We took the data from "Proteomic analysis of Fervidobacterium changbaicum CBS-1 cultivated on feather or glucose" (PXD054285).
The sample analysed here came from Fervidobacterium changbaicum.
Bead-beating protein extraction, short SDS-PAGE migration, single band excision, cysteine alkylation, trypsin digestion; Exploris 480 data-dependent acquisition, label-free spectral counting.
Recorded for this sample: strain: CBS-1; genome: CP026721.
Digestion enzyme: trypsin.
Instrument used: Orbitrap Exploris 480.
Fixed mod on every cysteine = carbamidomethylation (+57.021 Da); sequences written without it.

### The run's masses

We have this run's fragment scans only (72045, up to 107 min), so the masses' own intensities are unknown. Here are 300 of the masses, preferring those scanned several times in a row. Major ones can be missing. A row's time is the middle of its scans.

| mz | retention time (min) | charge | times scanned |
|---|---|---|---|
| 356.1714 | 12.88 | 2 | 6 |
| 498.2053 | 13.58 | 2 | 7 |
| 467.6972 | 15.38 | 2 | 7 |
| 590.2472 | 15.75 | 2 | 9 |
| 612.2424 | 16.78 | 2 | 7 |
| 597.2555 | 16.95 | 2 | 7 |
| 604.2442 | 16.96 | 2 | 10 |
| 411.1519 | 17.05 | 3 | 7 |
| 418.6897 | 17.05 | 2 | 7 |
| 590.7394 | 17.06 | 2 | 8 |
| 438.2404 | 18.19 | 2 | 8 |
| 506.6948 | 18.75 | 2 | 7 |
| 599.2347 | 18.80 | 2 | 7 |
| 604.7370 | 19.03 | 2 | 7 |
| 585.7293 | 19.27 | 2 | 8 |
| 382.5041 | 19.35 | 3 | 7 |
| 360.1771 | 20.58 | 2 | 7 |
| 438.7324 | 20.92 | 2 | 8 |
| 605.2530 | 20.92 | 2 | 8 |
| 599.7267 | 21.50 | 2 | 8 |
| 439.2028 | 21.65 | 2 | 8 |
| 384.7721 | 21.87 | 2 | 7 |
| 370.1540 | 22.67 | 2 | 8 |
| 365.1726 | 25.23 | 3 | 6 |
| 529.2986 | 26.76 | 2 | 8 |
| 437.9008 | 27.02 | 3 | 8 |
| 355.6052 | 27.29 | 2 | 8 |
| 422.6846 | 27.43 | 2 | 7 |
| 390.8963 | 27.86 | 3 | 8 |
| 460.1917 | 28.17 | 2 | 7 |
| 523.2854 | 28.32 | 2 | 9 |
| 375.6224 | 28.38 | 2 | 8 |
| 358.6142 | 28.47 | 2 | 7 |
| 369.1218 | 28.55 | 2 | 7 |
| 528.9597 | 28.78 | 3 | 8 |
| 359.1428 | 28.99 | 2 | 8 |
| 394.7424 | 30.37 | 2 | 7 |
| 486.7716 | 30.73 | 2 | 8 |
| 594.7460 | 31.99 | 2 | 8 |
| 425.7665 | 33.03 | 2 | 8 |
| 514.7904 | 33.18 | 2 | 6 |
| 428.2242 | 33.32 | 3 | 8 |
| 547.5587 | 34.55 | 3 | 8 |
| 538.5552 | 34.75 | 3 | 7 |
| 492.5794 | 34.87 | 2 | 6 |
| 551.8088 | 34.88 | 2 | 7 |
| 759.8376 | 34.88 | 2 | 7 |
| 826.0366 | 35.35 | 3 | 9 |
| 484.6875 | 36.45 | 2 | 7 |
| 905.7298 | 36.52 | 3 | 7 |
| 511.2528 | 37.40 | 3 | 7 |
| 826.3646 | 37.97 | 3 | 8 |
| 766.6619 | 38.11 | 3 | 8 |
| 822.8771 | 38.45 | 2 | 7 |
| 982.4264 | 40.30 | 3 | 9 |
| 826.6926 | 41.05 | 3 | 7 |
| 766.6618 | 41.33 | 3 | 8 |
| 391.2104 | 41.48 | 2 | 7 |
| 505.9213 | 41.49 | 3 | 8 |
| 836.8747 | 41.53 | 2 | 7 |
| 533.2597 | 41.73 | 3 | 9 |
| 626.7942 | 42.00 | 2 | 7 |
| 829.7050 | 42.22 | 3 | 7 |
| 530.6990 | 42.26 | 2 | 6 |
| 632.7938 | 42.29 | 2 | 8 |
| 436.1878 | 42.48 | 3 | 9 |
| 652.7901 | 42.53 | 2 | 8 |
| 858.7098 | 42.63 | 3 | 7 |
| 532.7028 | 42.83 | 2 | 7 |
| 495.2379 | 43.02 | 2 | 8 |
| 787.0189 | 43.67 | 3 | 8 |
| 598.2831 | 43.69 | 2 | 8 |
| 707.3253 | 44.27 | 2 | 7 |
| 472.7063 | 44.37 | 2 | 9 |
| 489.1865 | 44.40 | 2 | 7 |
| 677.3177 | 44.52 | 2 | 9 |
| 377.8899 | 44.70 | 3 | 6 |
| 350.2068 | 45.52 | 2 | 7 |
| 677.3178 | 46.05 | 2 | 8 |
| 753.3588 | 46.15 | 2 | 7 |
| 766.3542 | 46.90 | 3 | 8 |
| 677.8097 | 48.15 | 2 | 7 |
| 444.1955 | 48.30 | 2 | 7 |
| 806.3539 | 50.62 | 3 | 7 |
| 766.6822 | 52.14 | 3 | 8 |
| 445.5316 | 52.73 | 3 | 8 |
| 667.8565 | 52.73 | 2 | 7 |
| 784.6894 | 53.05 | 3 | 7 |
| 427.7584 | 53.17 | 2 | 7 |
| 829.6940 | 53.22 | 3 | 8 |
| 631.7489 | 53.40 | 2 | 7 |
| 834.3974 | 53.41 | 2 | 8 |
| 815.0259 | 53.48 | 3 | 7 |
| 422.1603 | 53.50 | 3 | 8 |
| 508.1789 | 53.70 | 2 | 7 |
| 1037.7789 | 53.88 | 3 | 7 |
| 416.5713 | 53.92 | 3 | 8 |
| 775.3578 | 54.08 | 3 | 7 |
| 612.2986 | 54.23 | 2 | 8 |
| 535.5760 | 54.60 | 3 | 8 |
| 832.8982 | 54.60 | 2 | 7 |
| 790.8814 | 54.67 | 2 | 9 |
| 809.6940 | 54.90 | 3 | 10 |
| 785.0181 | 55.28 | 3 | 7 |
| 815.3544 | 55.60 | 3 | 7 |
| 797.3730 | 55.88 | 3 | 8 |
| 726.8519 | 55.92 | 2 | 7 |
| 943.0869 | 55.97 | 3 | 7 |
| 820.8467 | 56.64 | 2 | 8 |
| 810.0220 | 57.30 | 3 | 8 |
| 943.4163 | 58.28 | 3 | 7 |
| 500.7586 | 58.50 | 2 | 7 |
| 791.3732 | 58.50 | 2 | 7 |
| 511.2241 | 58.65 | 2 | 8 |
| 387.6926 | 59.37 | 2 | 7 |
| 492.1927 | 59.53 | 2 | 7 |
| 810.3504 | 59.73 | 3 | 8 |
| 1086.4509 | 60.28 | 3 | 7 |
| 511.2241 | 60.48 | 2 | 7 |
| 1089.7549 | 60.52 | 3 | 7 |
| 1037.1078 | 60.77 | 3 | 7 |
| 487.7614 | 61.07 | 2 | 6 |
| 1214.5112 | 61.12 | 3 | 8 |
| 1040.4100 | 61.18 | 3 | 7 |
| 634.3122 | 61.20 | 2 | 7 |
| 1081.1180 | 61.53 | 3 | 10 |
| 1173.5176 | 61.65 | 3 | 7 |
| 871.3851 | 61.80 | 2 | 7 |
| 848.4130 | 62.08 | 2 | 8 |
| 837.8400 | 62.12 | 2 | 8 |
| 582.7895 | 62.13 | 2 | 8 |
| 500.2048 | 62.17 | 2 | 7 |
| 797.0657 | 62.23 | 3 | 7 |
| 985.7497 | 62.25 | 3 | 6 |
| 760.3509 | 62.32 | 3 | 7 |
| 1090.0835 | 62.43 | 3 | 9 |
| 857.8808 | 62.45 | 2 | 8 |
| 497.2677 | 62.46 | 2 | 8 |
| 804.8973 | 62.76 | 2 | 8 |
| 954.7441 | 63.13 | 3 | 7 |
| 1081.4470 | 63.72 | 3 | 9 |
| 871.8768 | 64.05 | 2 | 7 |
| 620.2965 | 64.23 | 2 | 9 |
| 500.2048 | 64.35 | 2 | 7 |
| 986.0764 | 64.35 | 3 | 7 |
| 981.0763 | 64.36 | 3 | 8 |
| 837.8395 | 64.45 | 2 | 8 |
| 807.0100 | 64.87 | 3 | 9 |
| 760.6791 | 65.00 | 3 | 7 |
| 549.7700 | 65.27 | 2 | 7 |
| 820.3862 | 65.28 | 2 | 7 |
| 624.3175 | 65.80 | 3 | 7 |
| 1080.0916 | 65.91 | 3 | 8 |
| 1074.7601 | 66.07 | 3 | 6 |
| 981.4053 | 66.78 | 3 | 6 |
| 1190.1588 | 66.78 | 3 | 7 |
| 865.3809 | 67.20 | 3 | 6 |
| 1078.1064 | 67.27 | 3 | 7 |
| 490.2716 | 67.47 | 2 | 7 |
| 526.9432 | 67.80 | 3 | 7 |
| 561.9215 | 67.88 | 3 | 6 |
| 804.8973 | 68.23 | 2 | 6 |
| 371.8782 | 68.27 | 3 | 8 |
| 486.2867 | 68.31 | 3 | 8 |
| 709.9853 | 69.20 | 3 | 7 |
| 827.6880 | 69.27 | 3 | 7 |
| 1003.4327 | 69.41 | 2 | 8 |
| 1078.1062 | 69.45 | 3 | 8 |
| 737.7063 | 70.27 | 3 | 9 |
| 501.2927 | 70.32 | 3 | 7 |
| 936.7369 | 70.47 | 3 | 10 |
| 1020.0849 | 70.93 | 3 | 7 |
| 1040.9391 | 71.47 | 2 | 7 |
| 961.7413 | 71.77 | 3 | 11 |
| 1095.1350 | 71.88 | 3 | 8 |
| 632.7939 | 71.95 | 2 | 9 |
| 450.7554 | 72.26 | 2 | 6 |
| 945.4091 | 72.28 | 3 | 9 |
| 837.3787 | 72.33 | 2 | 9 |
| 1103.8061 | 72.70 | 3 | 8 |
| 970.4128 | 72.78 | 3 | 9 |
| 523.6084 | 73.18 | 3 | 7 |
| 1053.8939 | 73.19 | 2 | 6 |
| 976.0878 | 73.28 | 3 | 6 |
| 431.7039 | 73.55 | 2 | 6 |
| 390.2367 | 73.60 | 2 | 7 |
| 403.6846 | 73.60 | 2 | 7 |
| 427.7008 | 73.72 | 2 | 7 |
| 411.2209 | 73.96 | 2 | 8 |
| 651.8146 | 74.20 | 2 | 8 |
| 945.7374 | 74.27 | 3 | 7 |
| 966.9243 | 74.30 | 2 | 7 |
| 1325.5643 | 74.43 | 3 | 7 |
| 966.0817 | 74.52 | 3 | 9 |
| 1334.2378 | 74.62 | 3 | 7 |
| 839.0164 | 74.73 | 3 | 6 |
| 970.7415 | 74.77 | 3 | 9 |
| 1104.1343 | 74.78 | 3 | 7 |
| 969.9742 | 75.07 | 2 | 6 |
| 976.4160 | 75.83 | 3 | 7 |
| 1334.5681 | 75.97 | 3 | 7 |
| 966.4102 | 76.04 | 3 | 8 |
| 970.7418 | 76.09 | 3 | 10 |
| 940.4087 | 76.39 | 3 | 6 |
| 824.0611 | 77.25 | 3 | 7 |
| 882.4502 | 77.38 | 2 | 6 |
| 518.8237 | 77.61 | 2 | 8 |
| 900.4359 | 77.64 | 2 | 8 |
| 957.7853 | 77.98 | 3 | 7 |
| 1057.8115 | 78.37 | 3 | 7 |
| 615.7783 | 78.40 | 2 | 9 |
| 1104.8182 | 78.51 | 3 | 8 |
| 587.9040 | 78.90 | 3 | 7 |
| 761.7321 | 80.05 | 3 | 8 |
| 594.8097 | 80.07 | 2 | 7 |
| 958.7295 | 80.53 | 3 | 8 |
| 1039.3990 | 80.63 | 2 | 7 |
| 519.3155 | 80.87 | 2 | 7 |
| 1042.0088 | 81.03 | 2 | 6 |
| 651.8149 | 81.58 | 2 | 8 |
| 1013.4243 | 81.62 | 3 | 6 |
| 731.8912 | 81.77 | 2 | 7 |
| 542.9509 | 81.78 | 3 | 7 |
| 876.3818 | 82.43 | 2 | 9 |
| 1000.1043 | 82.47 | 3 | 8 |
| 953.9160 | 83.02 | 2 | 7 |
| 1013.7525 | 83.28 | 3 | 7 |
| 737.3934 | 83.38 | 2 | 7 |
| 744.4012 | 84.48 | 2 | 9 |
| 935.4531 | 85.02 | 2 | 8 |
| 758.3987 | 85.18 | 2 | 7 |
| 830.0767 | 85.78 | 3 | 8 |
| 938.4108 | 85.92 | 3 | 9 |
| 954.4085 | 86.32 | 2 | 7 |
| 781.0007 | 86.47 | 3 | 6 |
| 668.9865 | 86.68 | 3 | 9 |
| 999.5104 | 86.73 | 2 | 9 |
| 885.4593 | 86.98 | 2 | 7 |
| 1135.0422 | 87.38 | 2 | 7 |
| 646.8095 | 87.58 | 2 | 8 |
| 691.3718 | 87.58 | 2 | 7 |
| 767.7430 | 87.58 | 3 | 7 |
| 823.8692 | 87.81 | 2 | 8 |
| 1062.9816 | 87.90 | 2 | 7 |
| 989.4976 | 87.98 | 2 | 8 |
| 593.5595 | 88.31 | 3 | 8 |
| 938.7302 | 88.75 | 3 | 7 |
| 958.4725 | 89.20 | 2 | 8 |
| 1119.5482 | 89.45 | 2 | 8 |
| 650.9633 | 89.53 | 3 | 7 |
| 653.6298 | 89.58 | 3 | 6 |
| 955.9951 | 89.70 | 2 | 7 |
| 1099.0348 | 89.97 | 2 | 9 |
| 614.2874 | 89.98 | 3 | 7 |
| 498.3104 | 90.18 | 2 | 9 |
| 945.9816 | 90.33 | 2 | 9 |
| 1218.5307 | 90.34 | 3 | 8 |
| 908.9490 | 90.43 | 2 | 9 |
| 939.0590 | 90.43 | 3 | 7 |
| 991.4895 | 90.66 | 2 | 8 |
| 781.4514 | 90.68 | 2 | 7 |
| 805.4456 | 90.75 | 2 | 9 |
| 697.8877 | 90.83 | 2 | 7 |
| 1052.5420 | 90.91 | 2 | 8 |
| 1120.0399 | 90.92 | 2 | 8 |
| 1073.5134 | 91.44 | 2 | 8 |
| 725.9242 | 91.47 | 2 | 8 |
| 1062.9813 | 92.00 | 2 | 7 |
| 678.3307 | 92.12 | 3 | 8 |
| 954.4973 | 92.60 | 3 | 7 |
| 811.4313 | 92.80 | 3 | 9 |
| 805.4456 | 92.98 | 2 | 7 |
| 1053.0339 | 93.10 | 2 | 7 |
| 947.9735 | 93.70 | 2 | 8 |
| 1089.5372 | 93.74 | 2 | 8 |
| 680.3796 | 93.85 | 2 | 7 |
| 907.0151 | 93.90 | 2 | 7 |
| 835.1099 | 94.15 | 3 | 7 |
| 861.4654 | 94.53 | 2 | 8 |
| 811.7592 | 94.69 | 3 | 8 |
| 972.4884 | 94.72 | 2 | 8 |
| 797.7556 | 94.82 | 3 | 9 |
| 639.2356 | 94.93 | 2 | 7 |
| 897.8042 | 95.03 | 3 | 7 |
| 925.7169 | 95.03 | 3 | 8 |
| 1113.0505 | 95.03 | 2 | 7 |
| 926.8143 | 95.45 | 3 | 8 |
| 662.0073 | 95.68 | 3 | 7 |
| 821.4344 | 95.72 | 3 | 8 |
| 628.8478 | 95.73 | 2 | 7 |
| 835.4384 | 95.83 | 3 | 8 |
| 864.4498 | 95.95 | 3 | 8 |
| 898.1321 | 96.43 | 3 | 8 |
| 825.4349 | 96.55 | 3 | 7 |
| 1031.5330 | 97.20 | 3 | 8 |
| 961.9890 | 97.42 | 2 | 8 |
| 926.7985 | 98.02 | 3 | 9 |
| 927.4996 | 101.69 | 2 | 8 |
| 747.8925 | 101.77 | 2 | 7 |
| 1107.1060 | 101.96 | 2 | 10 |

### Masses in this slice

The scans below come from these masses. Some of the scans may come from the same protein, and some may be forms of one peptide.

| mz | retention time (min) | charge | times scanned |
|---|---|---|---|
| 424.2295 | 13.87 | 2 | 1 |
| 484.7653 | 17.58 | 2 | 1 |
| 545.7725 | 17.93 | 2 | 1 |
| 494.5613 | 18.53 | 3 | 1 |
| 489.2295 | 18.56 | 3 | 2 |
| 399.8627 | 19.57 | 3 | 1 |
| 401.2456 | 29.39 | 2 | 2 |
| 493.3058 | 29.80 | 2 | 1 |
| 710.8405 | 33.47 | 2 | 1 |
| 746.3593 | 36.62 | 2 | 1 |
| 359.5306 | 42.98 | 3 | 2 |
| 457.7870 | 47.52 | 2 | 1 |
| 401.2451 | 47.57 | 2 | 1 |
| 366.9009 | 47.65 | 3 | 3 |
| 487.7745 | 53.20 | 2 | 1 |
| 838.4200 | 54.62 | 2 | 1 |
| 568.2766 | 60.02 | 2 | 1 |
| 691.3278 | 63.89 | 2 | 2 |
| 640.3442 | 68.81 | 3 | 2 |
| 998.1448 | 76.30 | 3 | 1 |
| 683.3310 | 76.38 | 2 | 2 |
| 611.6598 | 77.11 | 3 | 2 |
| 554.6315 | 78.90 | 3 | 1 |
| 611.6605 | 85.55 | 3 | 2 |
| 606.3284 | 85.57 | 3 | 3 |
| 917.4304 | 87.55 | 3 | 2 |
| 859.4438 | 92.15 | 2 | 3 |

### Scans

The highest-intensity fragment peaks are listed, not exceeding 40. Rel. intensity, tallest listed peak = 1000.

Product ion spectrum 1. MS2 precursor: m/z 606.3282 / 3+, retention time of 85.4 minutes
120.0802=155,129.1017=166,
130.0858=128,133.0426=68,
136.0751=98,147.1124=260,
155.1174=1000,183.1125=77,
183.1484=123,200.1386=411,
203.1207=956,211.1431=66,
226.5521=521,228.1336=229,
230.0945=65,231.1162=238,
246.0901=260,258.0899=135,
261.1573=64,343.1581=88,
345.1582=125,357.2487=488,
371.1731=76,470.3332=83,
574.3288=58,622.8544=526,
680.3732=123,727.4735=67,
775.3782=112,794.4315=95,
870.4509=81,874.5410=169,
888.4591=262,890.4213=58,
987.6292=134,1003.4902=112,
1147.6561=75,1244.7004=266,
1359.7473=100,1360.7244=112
Suggested sequence: VMNIDPCLFEKIPIK, 99%
Interpreted peaks: immonium F (120.0802), y1-18 (129.1017), y1-17 (130.0858), immonium C(cam) (133.0426), y1 (147.1124), int IP-28 (183.1484), int NI-28 (200.1386), a2 (203.1207), int IP (211.1431), int NI (228.1336), int PC-28 (230.0945), b2 (231.1162), int MN (246.0901), int PC (258.0899), int LF (261.1573), int NID (343.1581), b3 (345.1582), y3 (357.2487), int PCL (371.1731), y4 (470.3332), y9^2 (574.3288), y10^2 (622.8544), y11^2 (680.3732), y6 (727.4735), int PCLFEK (775.3782), y7 (874.5410), y8 (987.6292), y9 (1147.6561), y10 (1244.7004), y11 (1359.7473)

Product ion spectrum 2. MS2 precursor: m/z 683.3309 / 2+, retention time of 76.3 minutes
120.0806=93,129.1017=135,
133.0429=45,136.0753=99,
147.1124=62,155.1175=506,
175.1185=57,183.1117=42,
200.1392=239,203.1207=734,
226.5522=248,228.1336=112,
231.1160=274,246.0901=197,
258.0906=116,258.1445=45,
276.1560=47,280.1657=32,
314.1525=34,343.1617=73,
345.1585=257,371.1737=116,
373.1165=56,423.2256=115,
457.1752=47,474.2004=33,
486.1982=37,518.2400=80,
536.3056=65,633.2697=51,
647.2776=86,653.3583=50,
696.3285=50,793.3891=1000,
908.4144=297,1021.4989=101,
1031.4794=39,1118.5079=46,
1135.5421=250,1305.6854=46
Against scan 1, the neutral mass is about 451.32 Da lighter. Recurring here: that scan's b2, b3 and y1. Shifted by that mass: that scan's y6 to 276.1560 (y2 here), y7 to 423.2256 (y3 here), y8 to 536.3056 (y4 here), y10 to 793.3891 (y6 here), y11 to 908.4144 (y7 here).
Suggested sequence: VMNIDPCLFEK, 99%
Interpreted peaks: immonium F (120.0806), y1-18 (129.1017), immonium C(cam) (133.0429), y1 (147.1124), int NI-28 (200.1392), a2 (203.1207), int NI (228.1336), b2 (231.1160), int MN (246.0901), int PC (258.0906), y2-18 (258.1445), y2 (276.1560), int NID (343.1617), b3 (345.1585), int PCL (371.1737), int DPC (373.1165), y3 (423.2256), int MNID (474.2004), int IDPC (486.1982), int PCLF (518.2400), y4 (536.3056), y6 (793.3891), y7 (908.4144), y8 (1021.4989), y9-17 (1118.5079), y9 (1135.5421)

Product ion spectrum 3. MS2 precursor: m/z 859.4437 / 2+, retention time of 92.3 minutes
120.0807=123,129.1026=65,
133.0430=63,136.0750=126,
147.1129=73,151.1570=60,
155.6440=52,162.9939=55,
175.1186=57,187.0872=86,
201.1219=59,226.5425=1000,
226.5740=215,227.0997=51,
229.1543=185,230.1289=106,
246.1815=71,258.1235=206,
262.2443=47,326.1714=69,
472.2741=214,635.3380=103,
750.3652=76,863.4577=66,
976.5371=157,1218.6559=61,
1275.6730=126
Suggested sequence: AWGQGLELLDYPEVK, 99%
Interpreted peaks: y1-18 (129.1026), immonium Y (136.0750), y1 (147.1129), y2-17 (229.1543), a2 (230.1289), y2 (246.1815), b2 (258.1235), int PEV (326.1714), y4 (472.2741), y5 (635.3380), y6 (750.3652), y7 (863.4577), y8 (976.5371), y10 (1218.6559), y11 (1275.6730)

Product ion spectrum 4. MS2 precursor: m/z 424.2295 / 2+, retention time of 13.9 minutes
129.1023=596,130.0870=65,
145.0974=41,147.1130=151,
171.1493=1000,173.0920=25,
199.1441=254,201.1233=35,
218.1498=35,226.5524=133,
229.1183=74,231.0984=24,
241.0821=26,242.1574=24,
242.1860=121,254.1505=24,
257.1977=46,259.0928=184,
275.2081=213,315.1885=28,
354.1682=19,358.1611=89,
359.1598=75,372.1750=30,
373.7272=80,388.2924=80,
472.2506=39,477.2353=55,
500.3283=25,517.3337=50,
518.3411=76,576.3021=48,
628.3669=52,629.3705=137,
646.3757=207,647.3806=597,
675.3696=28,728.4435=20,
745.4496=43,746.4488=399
Suggested sequence: ATVVSGDAK, 85%
Interpreted peaks: y1-18 (129.1023), y1-17 (130.0870), a2 (145.0974), y1 (147.1130), b2 (173.0920), y2-17 (201.1233), y2 (218.1498), b3-18 (254.1505), y5 (477.2353), y6 (576.3021), y7 (675.3696)

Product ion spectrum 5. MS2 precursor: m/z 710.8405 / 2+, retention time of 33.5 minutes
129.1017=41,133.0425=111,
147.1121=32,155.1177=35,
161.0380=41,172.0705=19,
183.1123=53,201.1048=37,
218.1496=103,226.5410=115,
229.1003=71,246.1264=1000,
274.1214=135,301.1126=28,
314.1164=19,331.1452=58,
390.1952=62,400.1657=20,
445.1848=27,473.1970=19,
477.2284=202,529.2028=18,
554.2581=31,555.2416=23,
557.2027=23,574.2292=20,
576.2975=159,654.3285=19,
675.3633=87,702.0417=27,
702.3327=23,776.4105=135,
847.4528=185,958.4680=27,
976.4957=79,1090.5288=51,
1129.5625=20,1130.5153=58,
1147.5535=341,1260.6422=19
Against scan 4, this peptide measures about 573.22 Da heavier. Recurring here: scan 4's y1, y2, y5, y6 and y7.
Suggested sequence: CIGNEATVVSGDAK, 99%
Interpreted peaks: y1-18 (129.1017), a1 (133.0425), y1 (147.1121), int GN (172.0705), y2 (218.1496), a2 (246.1264), b2 (274.1214), int GNE (301.1126), b3 (331.1452), y4 (390.1952), b4 (445.1848), y5 (477.2284), b5-17 (557.2027), b5 (574.2292), y6 (576.2975), y7 (675.3633), precursor-17^2 (702.3327), y8 (776.4105), y9 (847.4528), y10-18 (958.4680), y10 (976.4957), y11 (1090.5288), y12-18 (1129.5625), y12-17 (1130.5153), y12 (1147.5535), y13 (1260.6422)

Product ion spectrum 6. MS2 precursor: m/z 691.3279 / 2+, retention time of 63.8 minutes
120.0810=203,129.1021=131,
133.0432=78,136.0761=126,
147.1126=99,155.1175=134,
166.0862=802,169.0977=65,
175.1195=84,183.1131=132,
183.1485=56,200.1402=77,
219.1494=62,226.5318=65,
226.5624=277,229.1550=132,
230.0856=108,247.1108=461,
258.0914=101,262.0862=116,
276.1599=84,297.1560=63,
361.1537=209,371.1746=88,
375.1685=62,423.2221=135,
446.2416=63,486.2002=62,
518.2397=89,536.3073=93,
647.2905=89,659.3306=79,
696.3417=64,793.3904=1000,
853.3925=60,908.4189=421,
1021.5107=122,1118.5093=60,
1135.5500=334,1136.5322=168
Compared with scan 2, the neutral mass is about 15.99 Da heavier. The peaks in common include that scan's y1, y3, y4, y6, y7, y8 and y9. Shifted by that mass: that scan's b2 to 247.1108, b3 to 361.1537.
Suggested sequence: VM[Oxidation]NIDPCLFEK, 99%
Interpreted peaks: immonium F (120.0810), y1-18 (129.1021), immonium C(cam) (133.0432), y1 (147.1126), b2-64 (183.1131), b2 (247.1108), int PC (258.0914), int M[Oxidation]N (262.0862), b3-64 (297.1560), b3 (361.1537), int PCL (371.1746), int M[Oxidation]NI (375.1685), y3 (423.2221), int IDPC (486.2002), int PCLF (518.2397), y4 (536.3073), precursor-64^2 (659.3306), y5 (696.3417), y6 (793.3904), y7 (908.4189), y8 (1021.5107), y9-17 (1118.5093), y9 (1135.5500)

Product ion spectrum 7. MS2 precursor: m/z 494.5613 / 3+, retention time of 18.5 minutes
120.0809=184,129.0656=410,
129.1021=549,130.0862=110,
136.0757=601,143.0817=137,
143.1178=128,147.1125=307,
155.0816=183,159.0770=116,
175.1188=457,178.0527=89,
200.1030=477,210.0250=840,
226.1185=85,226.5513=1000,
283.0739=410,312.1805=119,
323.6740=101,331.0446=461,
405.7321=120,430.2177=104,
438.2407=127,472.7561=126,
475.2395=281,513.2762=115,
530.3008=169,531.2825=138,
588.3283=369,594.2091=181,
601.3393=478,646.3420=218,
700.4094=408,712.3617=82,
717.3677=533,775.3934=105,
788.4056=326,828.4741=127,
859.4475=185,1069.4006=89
Suggested sequence: M[Oxidation]HGDHIEPDVSTK, 90%
Interpreted peaks: y1-18 (129.1021), y1-17 (130.0862), y1 (147.1125), y6^2 (323.6740), y5-18 (531.2825), b5 (594.2091), y6 (646.3420), y7 (775.3934)

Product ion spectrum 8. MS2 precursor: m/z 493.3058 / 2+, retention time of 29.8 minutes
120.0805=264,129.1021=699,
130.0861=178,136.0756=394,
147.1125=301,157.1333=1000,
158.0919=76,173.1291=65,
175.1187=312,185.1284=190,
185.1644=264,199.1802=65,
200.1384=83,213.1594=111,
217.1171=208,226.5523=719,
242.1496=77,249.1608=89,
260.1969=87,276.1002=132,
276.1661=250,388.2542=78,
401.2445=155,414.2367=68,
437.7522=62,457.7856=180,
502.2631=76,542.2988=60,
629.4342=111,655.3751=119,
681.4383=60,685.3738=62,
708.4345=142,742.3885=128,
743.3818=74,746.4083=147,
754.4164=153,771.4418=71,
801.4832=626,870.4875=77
Suggested sequence: AIGDKIQIK, 99%
Interpreted peaks: y1-18 (129.1021), y1-17 (130.0861), y1 (147.1125), a2 (157.1333), b2 (185.1284), b3 (242.1496), y2 (260.1969), y3 (388.2542), y7^2 (401.2445), int IGDK (414.2367), y8^2 (457.7856), y5 (629.4342), y7 (801.4832)

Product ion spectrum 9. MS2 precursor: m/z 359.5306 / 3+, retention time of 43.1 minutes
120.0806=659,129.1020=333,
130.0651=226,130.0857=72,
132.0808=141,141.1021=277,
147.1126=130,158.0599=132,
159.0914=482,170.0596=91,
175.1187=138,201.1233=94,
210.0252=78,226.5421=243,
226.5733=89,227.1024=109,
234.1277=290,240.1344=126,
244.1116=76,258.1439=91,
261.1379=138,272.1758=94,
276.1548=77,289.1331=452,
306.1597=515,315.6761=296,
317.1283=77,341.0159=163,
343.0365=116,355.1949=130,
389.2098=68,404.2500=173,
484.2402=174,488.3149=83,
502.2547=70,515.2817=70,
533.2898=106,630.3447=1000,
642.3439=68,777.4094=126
Suggested sequence: IWFPEKEK, 99%
Interpreted peaks: immonium F (120.0806), y1-18 (129.1020), y1-17 (130.0857), y1 (147.1126), immonium W (159.0914), int PE (227.1024), y2-18 (258.1439), a2 (272.1758), y2 (276.1548), y5^2 (315.6761), int PEK (355.1949), y6^2 (389.2098), y3 (404.2500), int PEKE (484.2402), y4-18 (515.2817), y4 (533.2898), y5 (630.3447), y6 (777.4094)

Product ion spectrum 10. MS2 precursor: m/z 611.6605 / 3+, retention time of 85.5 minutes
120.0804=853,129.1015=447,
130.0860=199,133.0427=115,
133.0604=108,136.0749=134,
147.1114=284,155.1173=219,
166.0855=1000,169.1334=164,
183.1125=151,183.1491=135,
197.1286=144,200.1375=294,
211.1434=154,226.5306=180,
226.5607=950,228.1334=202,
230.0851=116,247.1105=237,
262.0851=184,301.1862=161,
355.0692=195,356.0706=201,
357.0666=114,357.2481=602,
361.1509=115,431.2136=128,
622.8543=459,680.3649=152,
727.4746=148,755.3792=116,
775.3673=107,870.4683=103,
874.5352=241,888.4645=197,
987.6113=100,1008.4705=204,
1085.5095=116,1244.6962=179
Relative to scan 1, the neutral mass is about 16.00 Da heavier. Recurring here: that scan's y1, y3, y6, y7, y8, y10, y10^2 and y11^2. Shifted by that mass: that scan's b2 to 247.1105, b3 to 361.1509.
Suggested sequence: VM[Oxidation]NIDPCLFEKIPIK, 99%
Interpreted peaks: immonium F (120.0804), y1-18 (129.1015), y1-17 (130.0860), immonium C(cam) (133.0427), y1 (147.1114), b2-64 (183.1125), b2 (247.1105), y3 (357.2481), b3 (361.1509), y10^2 (622.8543), y11^2 (680.3649), y6 (727.4746), y7 (874.5352), y8 (987.6113), y10 (1244.6962)

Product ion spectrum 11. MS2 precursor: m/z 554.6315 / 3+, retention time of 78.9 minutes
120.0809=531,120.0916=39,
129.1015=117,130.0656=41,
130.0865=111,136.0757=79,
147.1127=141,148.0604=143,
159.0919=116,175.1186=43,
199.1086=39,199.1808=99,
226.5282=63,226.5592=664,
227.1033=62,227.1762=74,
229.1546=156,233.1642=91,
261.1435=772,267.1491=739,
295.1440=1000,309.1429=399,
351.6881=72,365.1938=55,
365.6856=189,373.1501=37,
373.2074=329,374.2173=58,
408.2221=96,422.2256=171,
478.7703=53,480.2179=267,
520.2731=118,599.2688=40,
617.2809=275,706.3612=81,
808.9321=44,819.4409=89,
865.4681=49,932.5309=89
Suggested sequence: HGGIDHILIWFPEK, 99%
Interpreted peaks: immonium F (120.0809), y1-18 (129.1015), y2-17^2 (130.0656), y1-17 (130.0865), y1 (147.1127), immonium W (159.0919), int PE-28 (199.1086), int IL-28 (199.1808), int PE (227.1033), int IL (227.1762), b6^2 (309.1429), b4 (365.1938), b7^2 (365.6856), y3 (373.2074), b8^2 (422.2256), b9^2 (478.7703), b5 (480.2179), y4 (520.2731), b6-18 (599.2688), b6 (617.2809), y5 (706.3612), y6 (819.4409), y7 (932.5309)

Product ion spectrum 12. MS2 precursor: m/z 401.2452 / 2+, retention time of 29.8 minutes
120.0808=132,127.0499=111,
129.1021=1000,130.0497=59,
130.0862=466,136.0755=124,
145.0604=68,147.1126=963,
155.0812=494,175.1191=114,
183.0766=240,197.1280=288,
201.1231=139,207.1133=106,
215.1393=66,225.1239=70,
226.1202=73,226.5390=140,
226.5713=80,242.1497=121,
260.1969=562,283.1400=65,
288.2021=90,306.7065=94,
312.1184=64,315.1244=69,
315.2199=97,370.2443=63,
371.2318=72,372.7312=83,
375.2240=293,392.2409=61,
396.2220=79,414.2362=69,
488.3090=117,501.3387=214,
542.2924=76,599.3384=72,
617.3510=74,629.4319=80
Compared with scan 8, this peptide measures about 184.12 Da lighter. The peaks in common include scan 8's y1, y2 and y5.
Suggested sequence: GDKIQIK, 99%
Interpreted peaks: y1-18 (129.1021), y1-17 (130.0862), a2 (145.0604), y1 (147.1126), int IQ (242.1497), y2 (260.1969), b3-18 (283.1400), y5-17^2 (306.7065), y5^2 (315.2199), y3-18 (370.2443), y3-17 (371.2318), y6^2 (372.7312), precursor-18^2 (392.2409), b4-18 (396.2220), b4 (414.2362), y4 (501.3387), b5 (542.2924), y5 (629.4319)

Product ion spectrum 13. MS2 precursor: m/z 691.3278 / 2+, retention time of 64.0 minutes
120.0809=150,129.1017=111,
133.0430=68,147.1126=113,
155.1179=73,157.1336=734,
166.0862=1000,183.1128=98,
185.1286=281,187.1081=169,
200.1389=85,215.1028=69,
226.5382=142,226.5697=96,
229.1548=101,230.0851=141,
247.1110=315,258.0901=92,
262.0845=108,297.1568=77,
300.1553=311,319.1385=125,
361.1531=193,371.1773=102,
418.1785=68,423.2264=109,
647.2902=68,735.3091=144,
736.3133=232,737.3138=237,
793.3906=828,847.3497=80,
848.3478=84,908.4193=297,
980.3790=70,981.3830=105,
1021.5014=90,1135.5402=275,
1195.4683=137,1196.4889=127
Same precursor as scan 6 and at about the same time. Recurring here: scan 6's b2, b3, y1, y3, y6, y7, y8 and y9.
Suggested sequence: VM[Oxidation]NIDPCLFEK, 99%
Interpreted peaks: immonium F (120.0809), y1-18 (129.1017), immonium C(cam) (133.0430), y1 (147.1126), b2-64 (183.1128), b2 (247.1110), b3-64 (297.1568), b3 (361.1531), int PCL (371.1773), y3 (423.2264), y6 (793.3906), y7 (908.4193), y8 (1021.5014), y9 (1135.5402)

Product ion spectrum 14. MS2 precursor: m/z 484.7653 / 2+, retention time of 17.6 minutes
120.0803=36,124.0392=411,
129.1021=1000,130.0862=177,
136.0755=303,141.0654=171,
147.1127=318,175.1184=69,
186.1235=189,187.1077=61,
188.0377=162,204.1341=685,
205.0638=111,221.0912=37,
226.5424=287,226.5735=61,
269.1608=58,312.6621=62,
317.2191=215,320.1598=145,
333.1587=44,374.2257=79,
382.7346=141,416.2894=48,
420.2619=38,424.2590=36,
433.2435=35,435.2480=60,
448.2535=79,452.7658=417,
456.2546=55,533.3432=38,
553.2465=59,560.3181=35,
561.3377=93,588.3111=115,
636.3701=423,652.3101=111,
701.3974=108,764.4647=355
Suggested sequence: GM[Oxidation]KGYVIGK, 99%
Interpreted peaks: y1-18 (129.1021), y1-17 (130.0862), immonium Y (136.0755), b2-64 (141.0654), y1 (147.1127), y2-18 (186.1235), y2-17 (187.1077), y2 (204.1341), b2 (205.0638), int GY (221.0912), b3-64 (269.1608), y3 (317.2191), int GYV (320.1598), b3 (333.1587), y7-17^2 (374.2257), y7^2 (382.7346), y4 (416.2894), int GYVI (433.2435), int KGYV (448.2535), precursor-64^2 (452.7658), y8^2 (456.2546), b5 (553.2465), b6-64 (588.3111), y6 (636.3701), b6 (652.3101), b7-64 (701.3974), y7 (764.4647)

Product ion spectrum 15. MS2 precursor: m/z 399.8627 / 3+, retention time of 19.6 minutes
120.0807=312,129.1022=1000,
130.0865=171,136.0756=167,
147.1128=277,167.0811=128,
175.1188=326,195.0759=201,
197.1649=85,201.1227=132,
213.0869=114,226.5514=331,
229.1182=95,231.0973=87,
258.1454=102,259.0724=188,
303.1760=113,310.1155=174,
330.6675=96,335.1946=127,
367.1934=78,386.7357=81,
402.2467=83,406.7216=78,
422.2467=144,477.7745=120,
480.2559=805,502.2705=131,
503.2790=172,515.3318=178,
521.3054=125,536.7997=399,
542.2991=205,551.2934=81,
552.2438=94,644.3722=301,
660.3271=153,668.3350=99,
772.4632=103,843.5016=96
Suggested sequence: GDHIEPDVSTK, 70%
Interpreted peaks: y1-18 (129.1022), y1-17 (130.0865), y1 (147.1128), b3 (310.1155), y3 (335.1946), b5 (552.2438)

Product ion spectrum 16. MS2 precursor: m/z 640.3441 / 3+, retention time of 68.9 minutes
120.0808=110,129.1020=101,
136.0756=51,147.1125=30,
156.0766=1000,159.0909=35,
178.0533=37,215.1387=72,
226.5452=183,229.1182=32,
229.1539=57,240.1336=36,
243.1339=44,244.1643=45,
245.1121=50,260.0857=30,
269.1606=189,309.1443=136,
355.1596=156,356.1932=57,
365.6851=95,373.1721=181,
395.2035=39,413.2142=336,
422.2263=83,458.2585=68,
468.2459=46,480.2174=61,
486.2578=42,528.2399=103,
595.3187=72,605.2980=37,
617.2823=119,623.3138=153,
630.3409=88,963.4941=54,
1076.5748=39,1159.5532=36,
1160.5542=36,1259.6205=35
Relative to scan 11, the neutral mass is about 257.14 Da heavier. The peaks in common include scan 11's b5, b6, b6^2, b7^2, b8^2 and y1. Shifted by that mass: that scan's y3 to 630.3409 (y5 here), y5 to 963.4941 (y7 here), y6 to 1076.5748 (y8 here).
Suggested sequence: HGGIDHILIWFPEKEK, 90%
Interpreted peaks: immonium F (120.0808), y1-18 (129.1020), y1 (147.1125), immonium W (159.0909), b6^2 (309.1443), b7^2 (365.6851), b8-18^2 (413.2142), b8^2 (422.2263), b5 (480.2174), b6 (617.2823), y5 (630.3409), y7 (963.4941), y8 (1076.5748)

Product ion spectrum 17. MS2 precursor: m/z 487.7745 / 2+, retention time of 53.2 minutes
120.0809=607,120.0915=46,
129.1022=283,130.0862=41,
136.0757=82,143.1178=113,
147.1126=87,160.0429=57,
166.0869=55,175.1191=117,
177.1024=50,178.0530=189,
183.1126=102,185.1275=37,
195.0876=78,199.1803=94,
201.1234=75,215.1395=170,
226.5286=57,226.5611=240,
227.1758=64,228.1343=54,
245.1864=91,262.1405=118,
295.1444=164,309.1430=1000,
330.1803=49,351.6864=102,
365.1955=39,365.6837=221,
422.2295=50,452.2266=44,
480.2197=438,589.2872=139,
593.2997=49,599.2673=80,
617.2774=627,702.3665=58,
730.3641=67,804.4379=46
Against scan 11, the neutral mass is about 687.34 Da lighter. Recurring here: scan 11's b4, b5, b6, b6^2, b7^2 and b8^2. Shifted by that mass: that scan's y7 to 245.1864 (y2 here).
Suggested sequence: HGGIDHILI, 99%
Interpreted peaks: b2 (195.0876), y2-18 (227.1758), int GGI (228.1343), y2 (245.1864), b6^2 (309.1430), b4 (365.1955), b7^2 (365.6837), b8^2 (422.2295), a5 (452.2266), b5 (480.2197), a6 (589.2872), b6-18 (599.2673), b6 (617.2774), a7 (702.3665), b7 (730.3641)

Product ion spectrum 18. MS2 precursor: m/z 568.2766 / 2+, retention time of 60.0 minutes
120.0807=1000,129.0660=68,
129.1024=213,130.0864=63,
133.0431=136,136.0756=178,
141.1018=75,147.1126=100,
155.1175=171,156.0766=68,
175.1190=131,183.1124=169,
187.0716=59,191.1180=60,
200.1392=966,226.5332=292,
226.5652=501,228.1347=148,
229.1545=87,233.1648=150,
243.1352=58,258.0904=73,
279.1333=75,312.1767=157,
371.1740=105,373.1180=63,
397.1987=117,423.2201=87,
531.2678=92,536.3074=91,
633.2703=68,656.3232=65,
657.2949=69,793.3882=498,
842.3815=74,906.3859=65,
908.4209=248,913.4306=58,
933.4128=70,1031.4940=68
Against scan 2, the neutral mass is about 230.11 Da lighter. Recurring here: scan 2's y1, y3, y4, y6 and y7.
Suggested sequence: NIDPCLFEK, 99%
Interpreted peaks: immonium F (120.0807), y1-18 (129.1024), y1-17 (130.0864), immonium C(cam) (133.0431), y1 (147.1126), a2 (200.1392), b2 (228.1347), int PC (258.0904), int PCL (371.1740), int DPC (373.1180), y6^2 (397.1987), y3 (423.2201), y4 (536.3074), y6 (793.3882), b7-18 (842.3815), y7 (908.4209)

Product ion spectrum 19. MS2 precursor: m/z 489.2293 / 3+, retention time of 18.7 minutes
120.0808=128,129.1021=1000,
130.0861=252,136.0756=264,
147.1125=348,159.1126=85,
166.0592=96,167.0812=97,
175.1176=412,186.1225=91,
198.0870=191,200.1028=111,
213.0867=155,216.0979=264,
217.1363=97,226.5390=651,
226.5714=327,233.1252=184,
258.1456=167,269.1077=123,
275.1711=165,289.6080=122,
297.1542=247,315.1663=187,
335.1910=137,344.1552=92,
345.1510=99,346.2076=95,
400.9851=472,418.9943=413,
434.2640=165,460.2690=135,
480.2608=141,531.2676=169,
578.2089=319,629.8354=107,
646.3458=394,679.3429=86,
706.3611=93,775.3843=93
Against scan 7, the neutral mass is about 16.00 Da lighter. Shared peaks include scan 7's y1, y6 and y7. Shifted by that mass: scan 7's b5 to 578.2089.
Suggested sequence: MHGDHIEPDVSTK, 99%
Interpreted peaks: y1-18 (129.1021), y1-17 (130.0861), y1 (147.1125), b2 (269.1077), b5^2 (289.6080), y6-17^2 (315.1663), y3 (335.1910), y4 (434.2640), y5-18 (531.2676), b5 (578.2089), y6 (646.3458), y7 (775.3843)

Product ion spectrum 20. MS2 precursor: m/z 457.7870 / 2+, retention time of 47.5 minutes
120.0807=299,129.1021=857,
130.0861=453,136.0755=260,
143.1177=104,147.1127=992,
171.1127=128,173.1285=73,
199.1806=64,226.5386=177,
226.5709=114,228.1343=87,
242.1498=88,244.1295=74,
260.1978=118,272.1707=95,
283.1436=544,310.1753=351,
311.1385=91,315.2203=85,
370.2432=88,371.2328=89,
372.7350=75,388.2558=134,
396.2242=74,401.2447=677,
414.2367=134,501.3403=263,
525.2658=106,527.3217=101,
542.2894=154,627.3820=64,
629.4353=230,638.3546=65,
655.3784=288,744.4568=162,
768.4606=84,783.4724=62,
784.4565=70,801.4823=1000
Compared with scan 8, this peptide measures about 71.04 Da lighter. The peaks in common include scan 8's y1, y2, y3, y5, y7 and y7^2. Moved by the same mass: scan 8's b3 to 171.1127 (b2 here).
Suggested sequence: IGDKIQIK, 99%
Interpreted peaks: y1-18 (129.1021), y1-17 (130.0861), a2 (143.1177), y1 (147.1127), b2 (171.1127), int IQ (242.1498), int DK (244.1295), y2 (260.1978), y5^2 (315.2203), y3-18 (370.2432), y3-17 (371.2328), y6^2 (372.7350), y3 (388.2558), b4-18 (396.2242), y7^2 (401.2447), b4 (414.2367), y4 (501.3403), b5 (527.3217), a6 (627.3820), y5 (629.4353), b6-17 (638.3546), b6 (655.3784), y6 (744.4568), b7 (768.4606), y7-18 (783.4724), y7-17 (784.4565), y7 (801.4823)

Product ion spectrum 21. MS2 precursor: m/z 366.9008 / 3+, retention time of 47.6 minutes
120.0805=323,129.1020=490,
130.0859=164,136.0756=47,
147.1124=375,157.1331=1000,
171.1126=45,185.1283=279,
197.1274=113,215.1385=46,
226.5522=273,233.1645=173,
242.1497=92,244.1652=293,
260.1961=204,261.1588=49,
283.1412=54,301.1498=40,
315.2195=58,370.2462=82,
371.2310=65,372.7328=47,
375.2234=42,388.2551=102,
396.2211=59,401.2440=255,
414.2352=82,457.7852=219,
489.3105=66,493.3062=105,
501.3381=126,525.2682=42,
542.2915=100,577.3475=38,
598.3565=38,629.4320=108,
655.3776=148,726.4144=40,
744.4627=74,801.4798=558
Against scan 8, the neutral mass is about 113.08 Da heavier. Shared peaks include scan 8's y1, y2, y3, y5, y7, y7^2 and y8^2.
Suggested sequence: LAIGDKIQIK, 99%
Interpreted peaks: y1-18 (129.1020), y1-17 (130.0859), y1 (147.1124), a2 (157.1331), int IG (171.1126), b2 (185.1283), int IQ (242.1497), y2 (260.1961), int GDK (301.1498), y5^2 (315.2195), y3-18 (370.2462), y3-17 (371.2310), y6^2 (372.7328), y3 (388.2551), y7^2 (401.2440), int IGDK (414.2352), y8^2 (457.7852), y9^2 (493.3062), y4 (501.3381), b6 (598.3565), y5 (629.4320), y6 (744.4627), y7 (801.4798)

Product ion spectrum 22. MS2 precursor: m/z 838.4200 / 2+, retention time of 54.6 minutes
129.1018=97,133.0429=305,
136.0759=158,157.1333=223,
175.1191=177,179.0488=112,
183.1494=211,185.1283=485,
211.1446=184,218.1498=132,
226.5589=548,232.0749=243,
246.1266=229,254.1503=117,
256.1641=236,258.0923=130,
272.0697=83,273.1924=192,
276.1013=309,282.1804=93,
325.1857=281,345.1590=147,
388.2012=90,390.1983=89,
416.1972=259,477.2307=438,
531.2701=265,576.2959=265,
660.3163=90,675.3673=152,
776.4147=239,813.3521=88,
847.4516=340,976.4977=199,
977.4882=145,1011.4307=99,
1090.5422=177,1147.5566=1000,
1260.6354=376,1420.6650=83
Compared with scan 5, the neutral mass is about 255.16 Da heavier. Recurring here: that scan's y6, y7, y8, y9, y10, y11, y12 and y13.
Suggested sequence: ALACIGNEATVVSGDAK, 99%
Interpreted peaks: y1-18 (129.1018), immonium C(cam) (133.0429), a2 (157.1333), b2 (185.1283), y2 (218.1498), int AC (232.0749), b3 (256.1641), int LAC (345.1590), a4 (388.2012), y4 (390.1983), b4 (416.1972), y5 (477.2307), y6 (576.2959), y7 (675.3673), y8 (776.4147), y9 (847.4516), y10 (976.4977), y11 (1090.5422), y12 (1147.5566), y13 (1260.6354), y14 (1420.6650)

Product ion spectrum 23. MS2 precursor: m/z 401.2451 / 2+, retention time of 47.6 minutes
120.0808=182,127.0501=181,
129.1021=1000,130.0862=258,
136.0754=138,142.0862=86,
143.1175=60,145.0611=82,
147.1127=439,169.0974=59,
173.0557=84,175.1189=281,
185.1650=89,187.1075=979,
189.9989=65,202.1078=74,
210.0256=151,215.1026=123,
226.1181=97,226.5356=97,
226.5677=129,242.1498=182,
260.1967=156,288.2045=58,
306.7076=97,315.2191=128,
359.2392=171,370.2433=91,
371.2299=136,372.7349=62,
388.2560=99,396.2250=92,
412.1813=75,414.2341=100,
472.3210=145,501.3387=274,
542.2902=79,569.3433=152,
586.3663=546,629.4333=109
Same precursor as scan 12, but 18 min later. Shared peaks include that scan's b4, b5, y1, y2, y4, y5, y5^2 and y6^2.
Suggested sequence: GDKIQIK, 99%
Interpreted peaks: y1-18 (129.1021), y1-17 (130.0862), a2 (145.0611), y1 (147.1127), b2 (173.0557), y2 (260.1967), y5-17^2 (306.7076), y5^2 (315.2191), y3-18 (370.2433), y3-17 (371.2299), y6^2 (372.7349), y3 (388.2560), b4-18 (396.2250), b4 (414.2341), y4 (501.3387), b5 (542.2902), y5 (629.4333)

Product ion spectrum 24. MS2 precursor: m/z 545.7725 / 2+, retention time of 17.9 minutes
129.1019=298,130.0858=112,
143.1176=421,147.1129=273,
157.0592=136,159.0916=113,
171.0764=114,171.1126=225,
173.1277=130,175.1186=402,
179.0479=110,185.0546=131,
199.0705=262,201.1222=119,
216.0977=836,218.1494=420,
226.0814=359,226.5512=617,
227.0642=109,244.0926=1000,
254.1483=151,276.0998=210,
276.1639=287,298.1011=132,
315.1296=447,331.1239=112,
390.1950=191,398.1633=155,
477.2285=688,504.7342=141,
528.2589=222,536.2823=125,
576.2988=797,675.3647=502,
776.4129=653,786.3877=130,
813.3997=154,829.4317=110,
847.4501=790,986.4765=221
Compared with scan 4, this peptide measures about 243.09 Da heavier. Recurring here: scan 4's y1, y2, y5, y6 and y7.
Suggested sequence: NEATVVSGDAK, 99%
Interpreted peaks: y1-18 (129.1019), y1-17 (130.0858), y1 (147.1129), y2-17 (201.1222), a2 (216.0977), y2 (218.1494), b2-18 (226.0814), b2-17 (227.0642), b2 (244.0926), b3-17 (298.1011), b3 (315.1296), int SGDA (331.1239), y4 (390.1950), b4-18 (398.1633), y5 (477.2285), y6 (576.2988), y7 (675.3647), y8 (776.4129), y9-18 (829.4317), y9 (847.4501)

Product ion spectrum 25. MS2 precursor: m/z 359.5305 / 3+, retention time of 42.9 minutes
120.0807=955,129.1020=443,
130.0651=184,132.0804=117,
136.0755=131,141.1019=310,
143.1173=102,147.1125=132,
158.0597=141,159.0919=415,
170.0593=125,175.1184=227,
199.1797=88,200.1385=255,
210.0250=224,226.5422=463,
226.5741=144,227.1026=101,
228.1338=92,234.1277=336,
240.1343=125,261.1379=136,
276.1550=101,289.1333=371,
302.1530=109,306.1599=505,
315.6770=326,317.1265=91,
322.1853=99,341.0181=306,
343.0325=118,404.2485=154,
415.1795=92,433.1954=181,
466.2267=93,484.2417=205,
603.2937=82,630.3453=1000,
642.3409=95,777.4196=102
The same precursor as scan 9 and at about the same time. Shared peaks include scan 9's y1, y2, y3, y5, y5^2 and y6.
Suggested sequence: IWFPEKEK, 99%
Interpreted peaks: immonium F (120.0807), y1-18 (129.1020), y1 (147.1125), immonium W (159.0919), y2 (276.1550), y5^2 (315.6770), y3 (404.2485), int PEKE (484.2417), y5 (630.3453), y6 (777.4196)

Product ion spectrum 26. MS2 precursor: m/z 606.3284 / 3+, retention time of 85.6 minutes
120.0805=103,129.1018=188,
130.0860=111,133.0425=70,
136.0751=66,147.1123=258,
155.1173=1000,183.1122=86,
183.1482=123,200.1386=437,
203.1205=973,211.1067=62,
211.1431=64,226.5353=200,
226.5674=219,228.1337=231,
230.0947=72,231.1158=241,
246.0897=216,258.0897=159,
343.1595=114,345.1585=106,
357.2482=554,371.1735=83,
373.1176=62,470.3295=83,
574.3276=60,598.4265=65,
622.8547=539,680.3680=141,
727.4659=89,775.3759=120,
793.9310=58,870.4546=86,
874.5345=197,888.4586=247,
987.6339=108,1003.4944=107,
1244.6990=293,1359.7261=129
Same precursor as scan 1 and at about the same time. Shared peaks include scan 1's y4, y6, y7, y9^2, y10, y10^2, y11 and y11^2.
Suggested sequence: VMNIDPCLFEKIPIK, 99%
Interpreted peaks: immonium F (120.0805), y1-18 (129.1018), y1-17 (130.0860), immonium C(cam) (133.0425), y1 (147.1123), int IP-28 (183.1482), int NI-28 (200.1386), a2 (203.1205), int IP (211.1431), int NI (228.1337), int PC-28 (230.0947), b2 (231.1158), int MN (246.0897), int PC (258.0897), int NID (343.1595), b3 (345.1585), y3 (357.2482), int PCL (371.1735), int DPC (373.1176), y4 (470.3295), y9^2 (574.3276), y5 (598.4265), y10^2 (622.8547), y11^2 (680.3680), y6 (727.4659), int PCLFEK (775.3759), y13^2 (793.9310), y7 (874.5345), y10 (1244.6990), y11 (1359.7261)

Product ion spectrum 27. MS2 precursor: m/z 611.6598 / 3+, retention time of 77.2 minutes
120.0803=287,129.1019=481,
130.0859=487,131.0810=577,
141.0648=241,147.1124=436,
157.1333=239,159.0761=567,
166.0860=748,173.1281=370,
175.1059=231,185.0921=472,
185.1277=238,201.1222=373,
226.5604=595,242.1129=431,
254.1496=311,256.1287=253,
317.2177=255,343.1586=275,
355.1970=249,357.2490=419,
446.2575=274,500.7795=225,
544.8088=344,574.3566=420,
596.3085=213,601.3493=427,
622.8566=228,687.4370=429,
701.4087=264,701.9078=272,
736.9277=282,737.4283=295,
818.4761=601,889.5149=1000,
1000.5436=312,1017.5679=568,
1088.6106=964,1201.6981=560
Same precursor as scan 10, but 8 min earlier. Recurring here: scan 10's y1, y3 and y10^2.
Suggested sequence: VM[Oxidation]NIDPCLFEKIPIK, 60%
Interpreted peaks: immonium F (120.0803), y1-18 (129.1019), y1-17 (130.0859), y1 (147.1124), y3 (357.2490), y10^2 (622.8566)

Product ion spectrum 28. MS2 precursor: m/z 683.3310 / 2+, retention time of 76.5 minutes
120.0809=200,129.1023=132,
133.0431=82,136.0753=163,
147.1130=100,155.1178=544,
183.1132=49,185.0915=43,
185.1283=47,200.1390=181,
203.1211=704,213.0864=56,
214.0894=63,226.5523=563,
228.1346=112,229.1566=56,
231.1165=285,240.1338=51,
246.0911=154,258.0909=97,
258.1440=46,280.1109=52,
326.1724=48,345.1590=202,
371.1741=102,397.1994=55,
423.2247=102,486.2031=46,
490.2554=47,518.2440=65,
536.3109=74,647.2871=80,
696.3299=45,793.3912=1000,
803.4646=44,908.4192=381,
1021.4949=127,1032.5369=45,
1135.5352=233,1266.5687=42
The same precursor as scan 2 and at about the same time. The peaks in common include that scan's b3, y1, y3, y4, y6, y7, y8 and y9.
Suggested sequence: VMNIDPCLFEK, 99%
Interpreted peaks: immonium F (120.0809), y1-18 (129.1023), immonium C(cam) (133.0431), y1 (147.1130), int DP-28 (185.0915), int NI-28 (200.1390), a2 (203.1211), int DP (213.0864), int NI (228.1346), b2 (231.1165), int MN (246.0911), int PC (258.0909), y2-18 (258.1440), int IDP (326.1724), b3 (345.1590), int PCL (371.1741), y6^2 (397.1994), y3 (423.2247), int IDPC (486.2031), int PCLF (518.2440), y4 (536.3109), int PCLFE (647.2871), y5 (696.3299), y6 (793.3912), y7 (908.4192), y8 (1021.4949), y9 (1135.5352)

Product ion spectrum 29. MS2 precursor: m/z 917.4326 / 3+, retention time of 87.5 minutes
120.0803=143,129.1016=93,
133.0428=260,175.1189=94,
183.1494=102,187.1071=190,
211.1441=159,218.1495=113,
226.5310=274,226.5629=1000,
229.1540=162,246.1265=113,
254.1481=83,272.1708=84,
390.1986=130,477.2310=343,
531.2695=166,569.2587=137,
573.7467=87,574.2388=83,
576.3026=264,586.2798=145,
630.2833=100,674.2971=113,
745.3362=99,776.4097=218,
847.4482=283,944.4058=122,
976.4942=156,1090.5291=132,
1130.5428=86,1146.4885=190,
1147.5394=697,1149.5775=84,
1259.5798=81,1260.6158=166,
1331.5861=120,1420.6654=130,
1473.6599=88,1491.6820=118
Against scan 22, the neutral mass is about 1074.45 Da heavier. The peaks in common include scan 22's y5, y6, y8, y9, y10, y11, y12 and y14. Shifted by that mass: that scan's b2 to 1259.5798 (b11 here).
Suggested sequence: DKDLNPTCMALACIGNEATVVSGDAK, 99%
Interpreted peaks: y1-18 (129.1016), immonium C(cam) (133.0428), int VS (187.1071), y2 (218.1495), y4 (390.1986), y5 (477.2310), b5-17 (569.2587), b10^2 (573.7467), y6 (576.3026), b5 (586.2798), b11^2 (630.2833), int PTCMAL (674.2971), y8 (776.4097), y9 (847.4482), b8 (944.4058), y10 (976.4942), y11 (1090.5291), y12-17 (1130.5428), b10 (1146.4885), y12 (1147.5394), b11 (1259.5798), y14 (1420.6654), y15 (1491.6820)

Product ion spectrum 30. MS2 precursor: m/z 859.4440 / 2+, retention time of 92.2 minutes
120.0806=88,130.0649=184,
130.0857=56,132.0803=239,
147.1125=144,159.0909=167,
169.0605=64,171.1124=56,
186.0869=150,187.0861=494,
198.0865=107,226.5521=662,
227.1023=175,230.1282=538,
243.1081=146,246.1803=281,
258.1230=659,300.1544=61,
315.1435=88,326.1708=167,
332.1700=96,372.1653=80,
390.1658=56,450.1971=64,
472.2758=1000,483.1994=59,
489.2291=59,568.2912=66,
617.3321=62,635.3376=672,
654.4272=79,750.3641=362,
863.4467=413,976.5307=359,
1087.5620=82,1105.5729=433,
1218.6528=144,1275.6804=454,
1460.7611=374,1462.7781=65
Same precursor as scan 3 and at about the same time. The peaks in common include that scan's y2, y4, y5, y6, y7, y8, y10 and y11.
Suggested sequence: AWGQGLELLDYPEVK, 99%
Interpreted peaks: y1-17 (130.0857), y1 (147.1125), immonium W (159.0909), int GL (171.1124), int GQ (186.0869), int PE (227.1023), a2 (230.1282), int GQG (243.1081), y2 (246.1803), b2 (258.1230), int GLE (300.1544), b3 (315.1435), int PEV (326.1708), int WGQ (372.1653), int YPE (390.1658), y4 (472.2758), b5-17 (483.1994), int LDYP (489.2291), y5-18 (617.3321), y5 (635.3376), y6 (750.3641), y7 (863.4467), y8 (976.5307), y9-18 (1087.5620), y9 (1105.5729), y10 (1218.6528), y11 (1275.6804), y13 (1460.7611)

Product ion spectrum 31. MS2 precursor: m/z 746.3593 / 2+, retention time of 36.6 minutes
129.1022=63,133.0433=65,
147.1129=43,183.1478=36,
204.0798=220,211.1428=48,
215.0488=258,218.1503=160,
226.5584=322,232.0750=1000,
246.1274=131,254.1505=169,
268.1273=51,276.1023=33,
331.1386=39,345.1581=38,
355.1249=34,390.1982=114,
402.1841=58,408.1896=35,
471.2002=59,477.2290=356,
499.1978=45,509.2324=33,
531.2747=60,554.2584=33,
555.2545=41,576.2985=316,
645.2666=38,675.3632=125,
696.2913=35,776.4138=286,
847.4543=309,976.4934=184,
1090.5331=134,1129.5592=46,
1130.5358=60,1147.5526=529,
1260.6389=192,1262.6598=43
Relative to scan 5, the neutral mass is about 71.04 Da heavier. The peaks in common include scan 5's y6, y7, y8, y9, y10, y11, y12 and y13. Shifted by that mass: that scan's b2 to 345.1581 (b3 here), b3 to 402.1841 (b4 here), b5 to 645.2666 (b6 here).
Suggested sequence: ACIGNEATVVSGDAK, 99%
Interpreted peaks: y1-18 (129.1022), immonium C(cam) (133.0433), y1 (147.1129), a2 (204.0798), y2 (218.1503), b2 (232.0750), b3 (345.1581), y4 (390.1982), b4 (402.1841), y5 (477.2290), b5-17 (499.1978), y6 (576.2985), b6 (645.2666), y7 (675.3632), y8 (776.4138), y9 (847.4543), y10 (976.4934), y11 (1090.5331), y12-18 (1129.5592), y12-17 (1130.5358), y12 (1147.5526), y13 (1260.6389)

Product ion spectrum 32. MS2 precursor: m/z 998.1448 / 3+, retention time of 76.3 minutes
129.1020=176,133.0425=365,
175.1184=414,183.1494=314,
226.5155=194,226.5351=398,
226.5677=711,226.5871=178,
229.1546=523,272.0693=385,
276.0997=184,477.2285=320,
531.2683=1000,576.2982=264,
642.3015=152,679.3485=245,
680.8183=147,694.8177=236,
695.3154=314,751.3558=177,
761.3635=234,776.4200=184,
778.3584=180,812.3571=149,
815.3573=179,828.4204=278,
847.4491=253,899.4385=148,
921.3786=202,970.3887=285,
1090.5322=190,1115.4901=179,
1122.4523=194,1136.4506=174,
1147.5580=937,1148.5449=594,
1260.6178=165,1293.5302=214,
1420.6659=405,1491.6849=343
Against scan 29, the neutral mass is about 242.14 Da heavier. The peaks in common include scan 29's y5, y6, y8, y9, y11, y12, y14 and y15. Shifted by that mass, divided by the ion's charge: scan 29's b5 to 828.4204 (b7 here), b10^2 to 694.8177 (b12^2 here), b11^2 to 751.3558 (b13^2 here).
Suggested sequence: NKDKDLNPTCMALACIGNEATVVSGDAK, 90%
Interpreted peaks: y1-18 (129.1020), immonium C(cam) (133.0425), y5 (477.2285), y6 (576.2982), b12^2 (694.8177), b12^2 isotope (695.3154), b13^2 (751.3558), y8 (776.4200), b14-17^2 (778.3584), b7 (828.4204), y9 (847.4491), y11 (1090.5322), y12 (1147.5580), y14 (1420.6659), y15 (1491.6849)

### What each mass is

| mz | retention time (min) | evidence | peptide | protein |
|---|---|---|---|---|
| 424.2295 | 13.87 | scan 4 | ATVVSGDAK | DUF4438 domain-containing protein (A0AAE5XDD6) |
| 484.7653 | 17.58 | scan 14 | GM[Oxidation]KGYVIGK | DUF4438 domain-containing protein (A0AAE5XDD6) |
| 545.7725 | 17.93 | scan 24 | NEATVVSGDAK | DUF4438 domain-containing protein (A0AAE5XDD6) |
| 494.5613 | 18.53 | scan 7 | M[Oxidation]HGDHIEPDVSTK | DUF4438 domain-containing protein (A0AAE5XDD6) |
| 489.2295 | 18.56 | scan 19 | MHGDHIEPDVSTK | DUF4438 domain-containing protein (A0AAE5XDD6) |
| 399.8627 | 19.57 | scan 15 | GDHIEPDVSTK (uncertain) | DUF4438 domain-containing protein (A0AAE5XDD6), if the peptide is right |
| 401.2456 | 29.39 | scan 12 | GDKIQIK | DUF4438 domain-containing protein (A0AAE5XDD6) |
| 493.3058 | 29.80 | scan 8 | AIGDKIQIK | DUF4438 domain-containing protein (A0AAE5XDD6) |
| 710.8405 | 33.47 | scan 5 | CIGNEATVVSGDAK | DUF4438 domain-containing protein (A0AAE5XDD6) |
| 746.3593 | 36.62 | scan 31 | ACIGNEATVVSGDAK | DUF4438 domain-containing protein (A0AAE5XDD6) |
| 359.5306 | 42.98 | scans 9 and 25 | IWFPEKEK | DUF4438 domain-containing protein (A0AAE5XDD6) |
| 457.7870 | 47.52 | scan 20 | IGDKIQIK | DUF4438 domain-containing protein (A0AAE5XDD6) |
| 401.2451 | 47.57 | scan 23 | GDKIQIK | DUF4438 domain-containing protein (A0AAE5XDD6) |
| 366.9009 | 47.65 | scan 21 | LAIGDKIQIK | DUF4438 domain-containing protein (A0AAE5XDD6) |
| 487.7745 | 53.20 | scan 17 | HGGIDHILI | DUF4438 domain-containing protein (A0AAE5XDD6) |
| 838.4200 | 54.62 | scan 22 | ALACIGNEATVVSGDAK | DUF4438 domain-containing protein (A0AAE5XDD6) |
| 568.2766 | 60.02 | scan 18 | NIDPCLFEK | DUF4438 domain-containing protein (A0AAE5XDD6) |
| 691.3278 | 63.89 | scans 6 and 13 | VM[Oxidation]NIDPCLFEK | DUF4438 domain-containing protein (A0AAE5XDD6) |
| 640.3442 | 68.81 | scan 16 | HGGIDHILIWFPEKEK | DUF4438 domain-containing protein (A0AAE5XDD6) |
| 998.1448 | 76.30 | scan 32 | NKDKDLNPTCMALACIGNEATVVSGDAK | DUF4438 domain-containing protein (A0AAE5XDD6) |
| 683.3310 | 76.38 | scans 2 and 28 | VMNIDPCLFEK | DUF4438 domain-containing protein (A0AAE5XDD6) |
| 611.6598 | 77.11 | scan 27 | VM[Oxidation]NIDPCLFEKIPIK (uncertain) | DUF4438 domain-containing protein (A0AAE5XDD6), if the peptide is right |
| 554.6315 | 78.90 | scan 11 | HGGIDHILIWFPEK | DUF4438 domain-containing protein (A0AAE5XDD6) |
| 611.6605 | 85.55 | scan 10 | VM[Oxidation]NIDPCLFEKIPIK | DUF4438 domain-containing protein (A0AAE5XDD6) |
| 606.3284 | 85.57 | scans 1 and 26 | VMNIDPCLFEKIPIK | DUF4438 domain-containing protein (A0AAE5XDD6) |
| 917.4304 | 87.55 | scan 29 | DKDLNPTCMALACIGNEATVVSGDAK | DUF4438 domain-containing protein (A0AAE5XDD6) |
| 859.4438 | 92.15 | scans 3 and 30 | AWGQGLELLDYPEVK | DUF4438 domain-containing protein (A0AAE5XDD6) |

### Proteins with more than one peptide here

- Scans 1, 2, 3, 4, 5, 6, 7, 8, 9, 10, 11, 12, 13, 14, 16, 17, 18, 19, 20, 21, 22, 23, 24, 25, 26, 28, 29, 30, 31 and 32: 21 peptides of DUF4438 domain-containing protein (CBS1_09880, A0AAE5XDD6). These scans cover residues 67-172 of its 294 residues. Scans 15 and 27 may belong here too.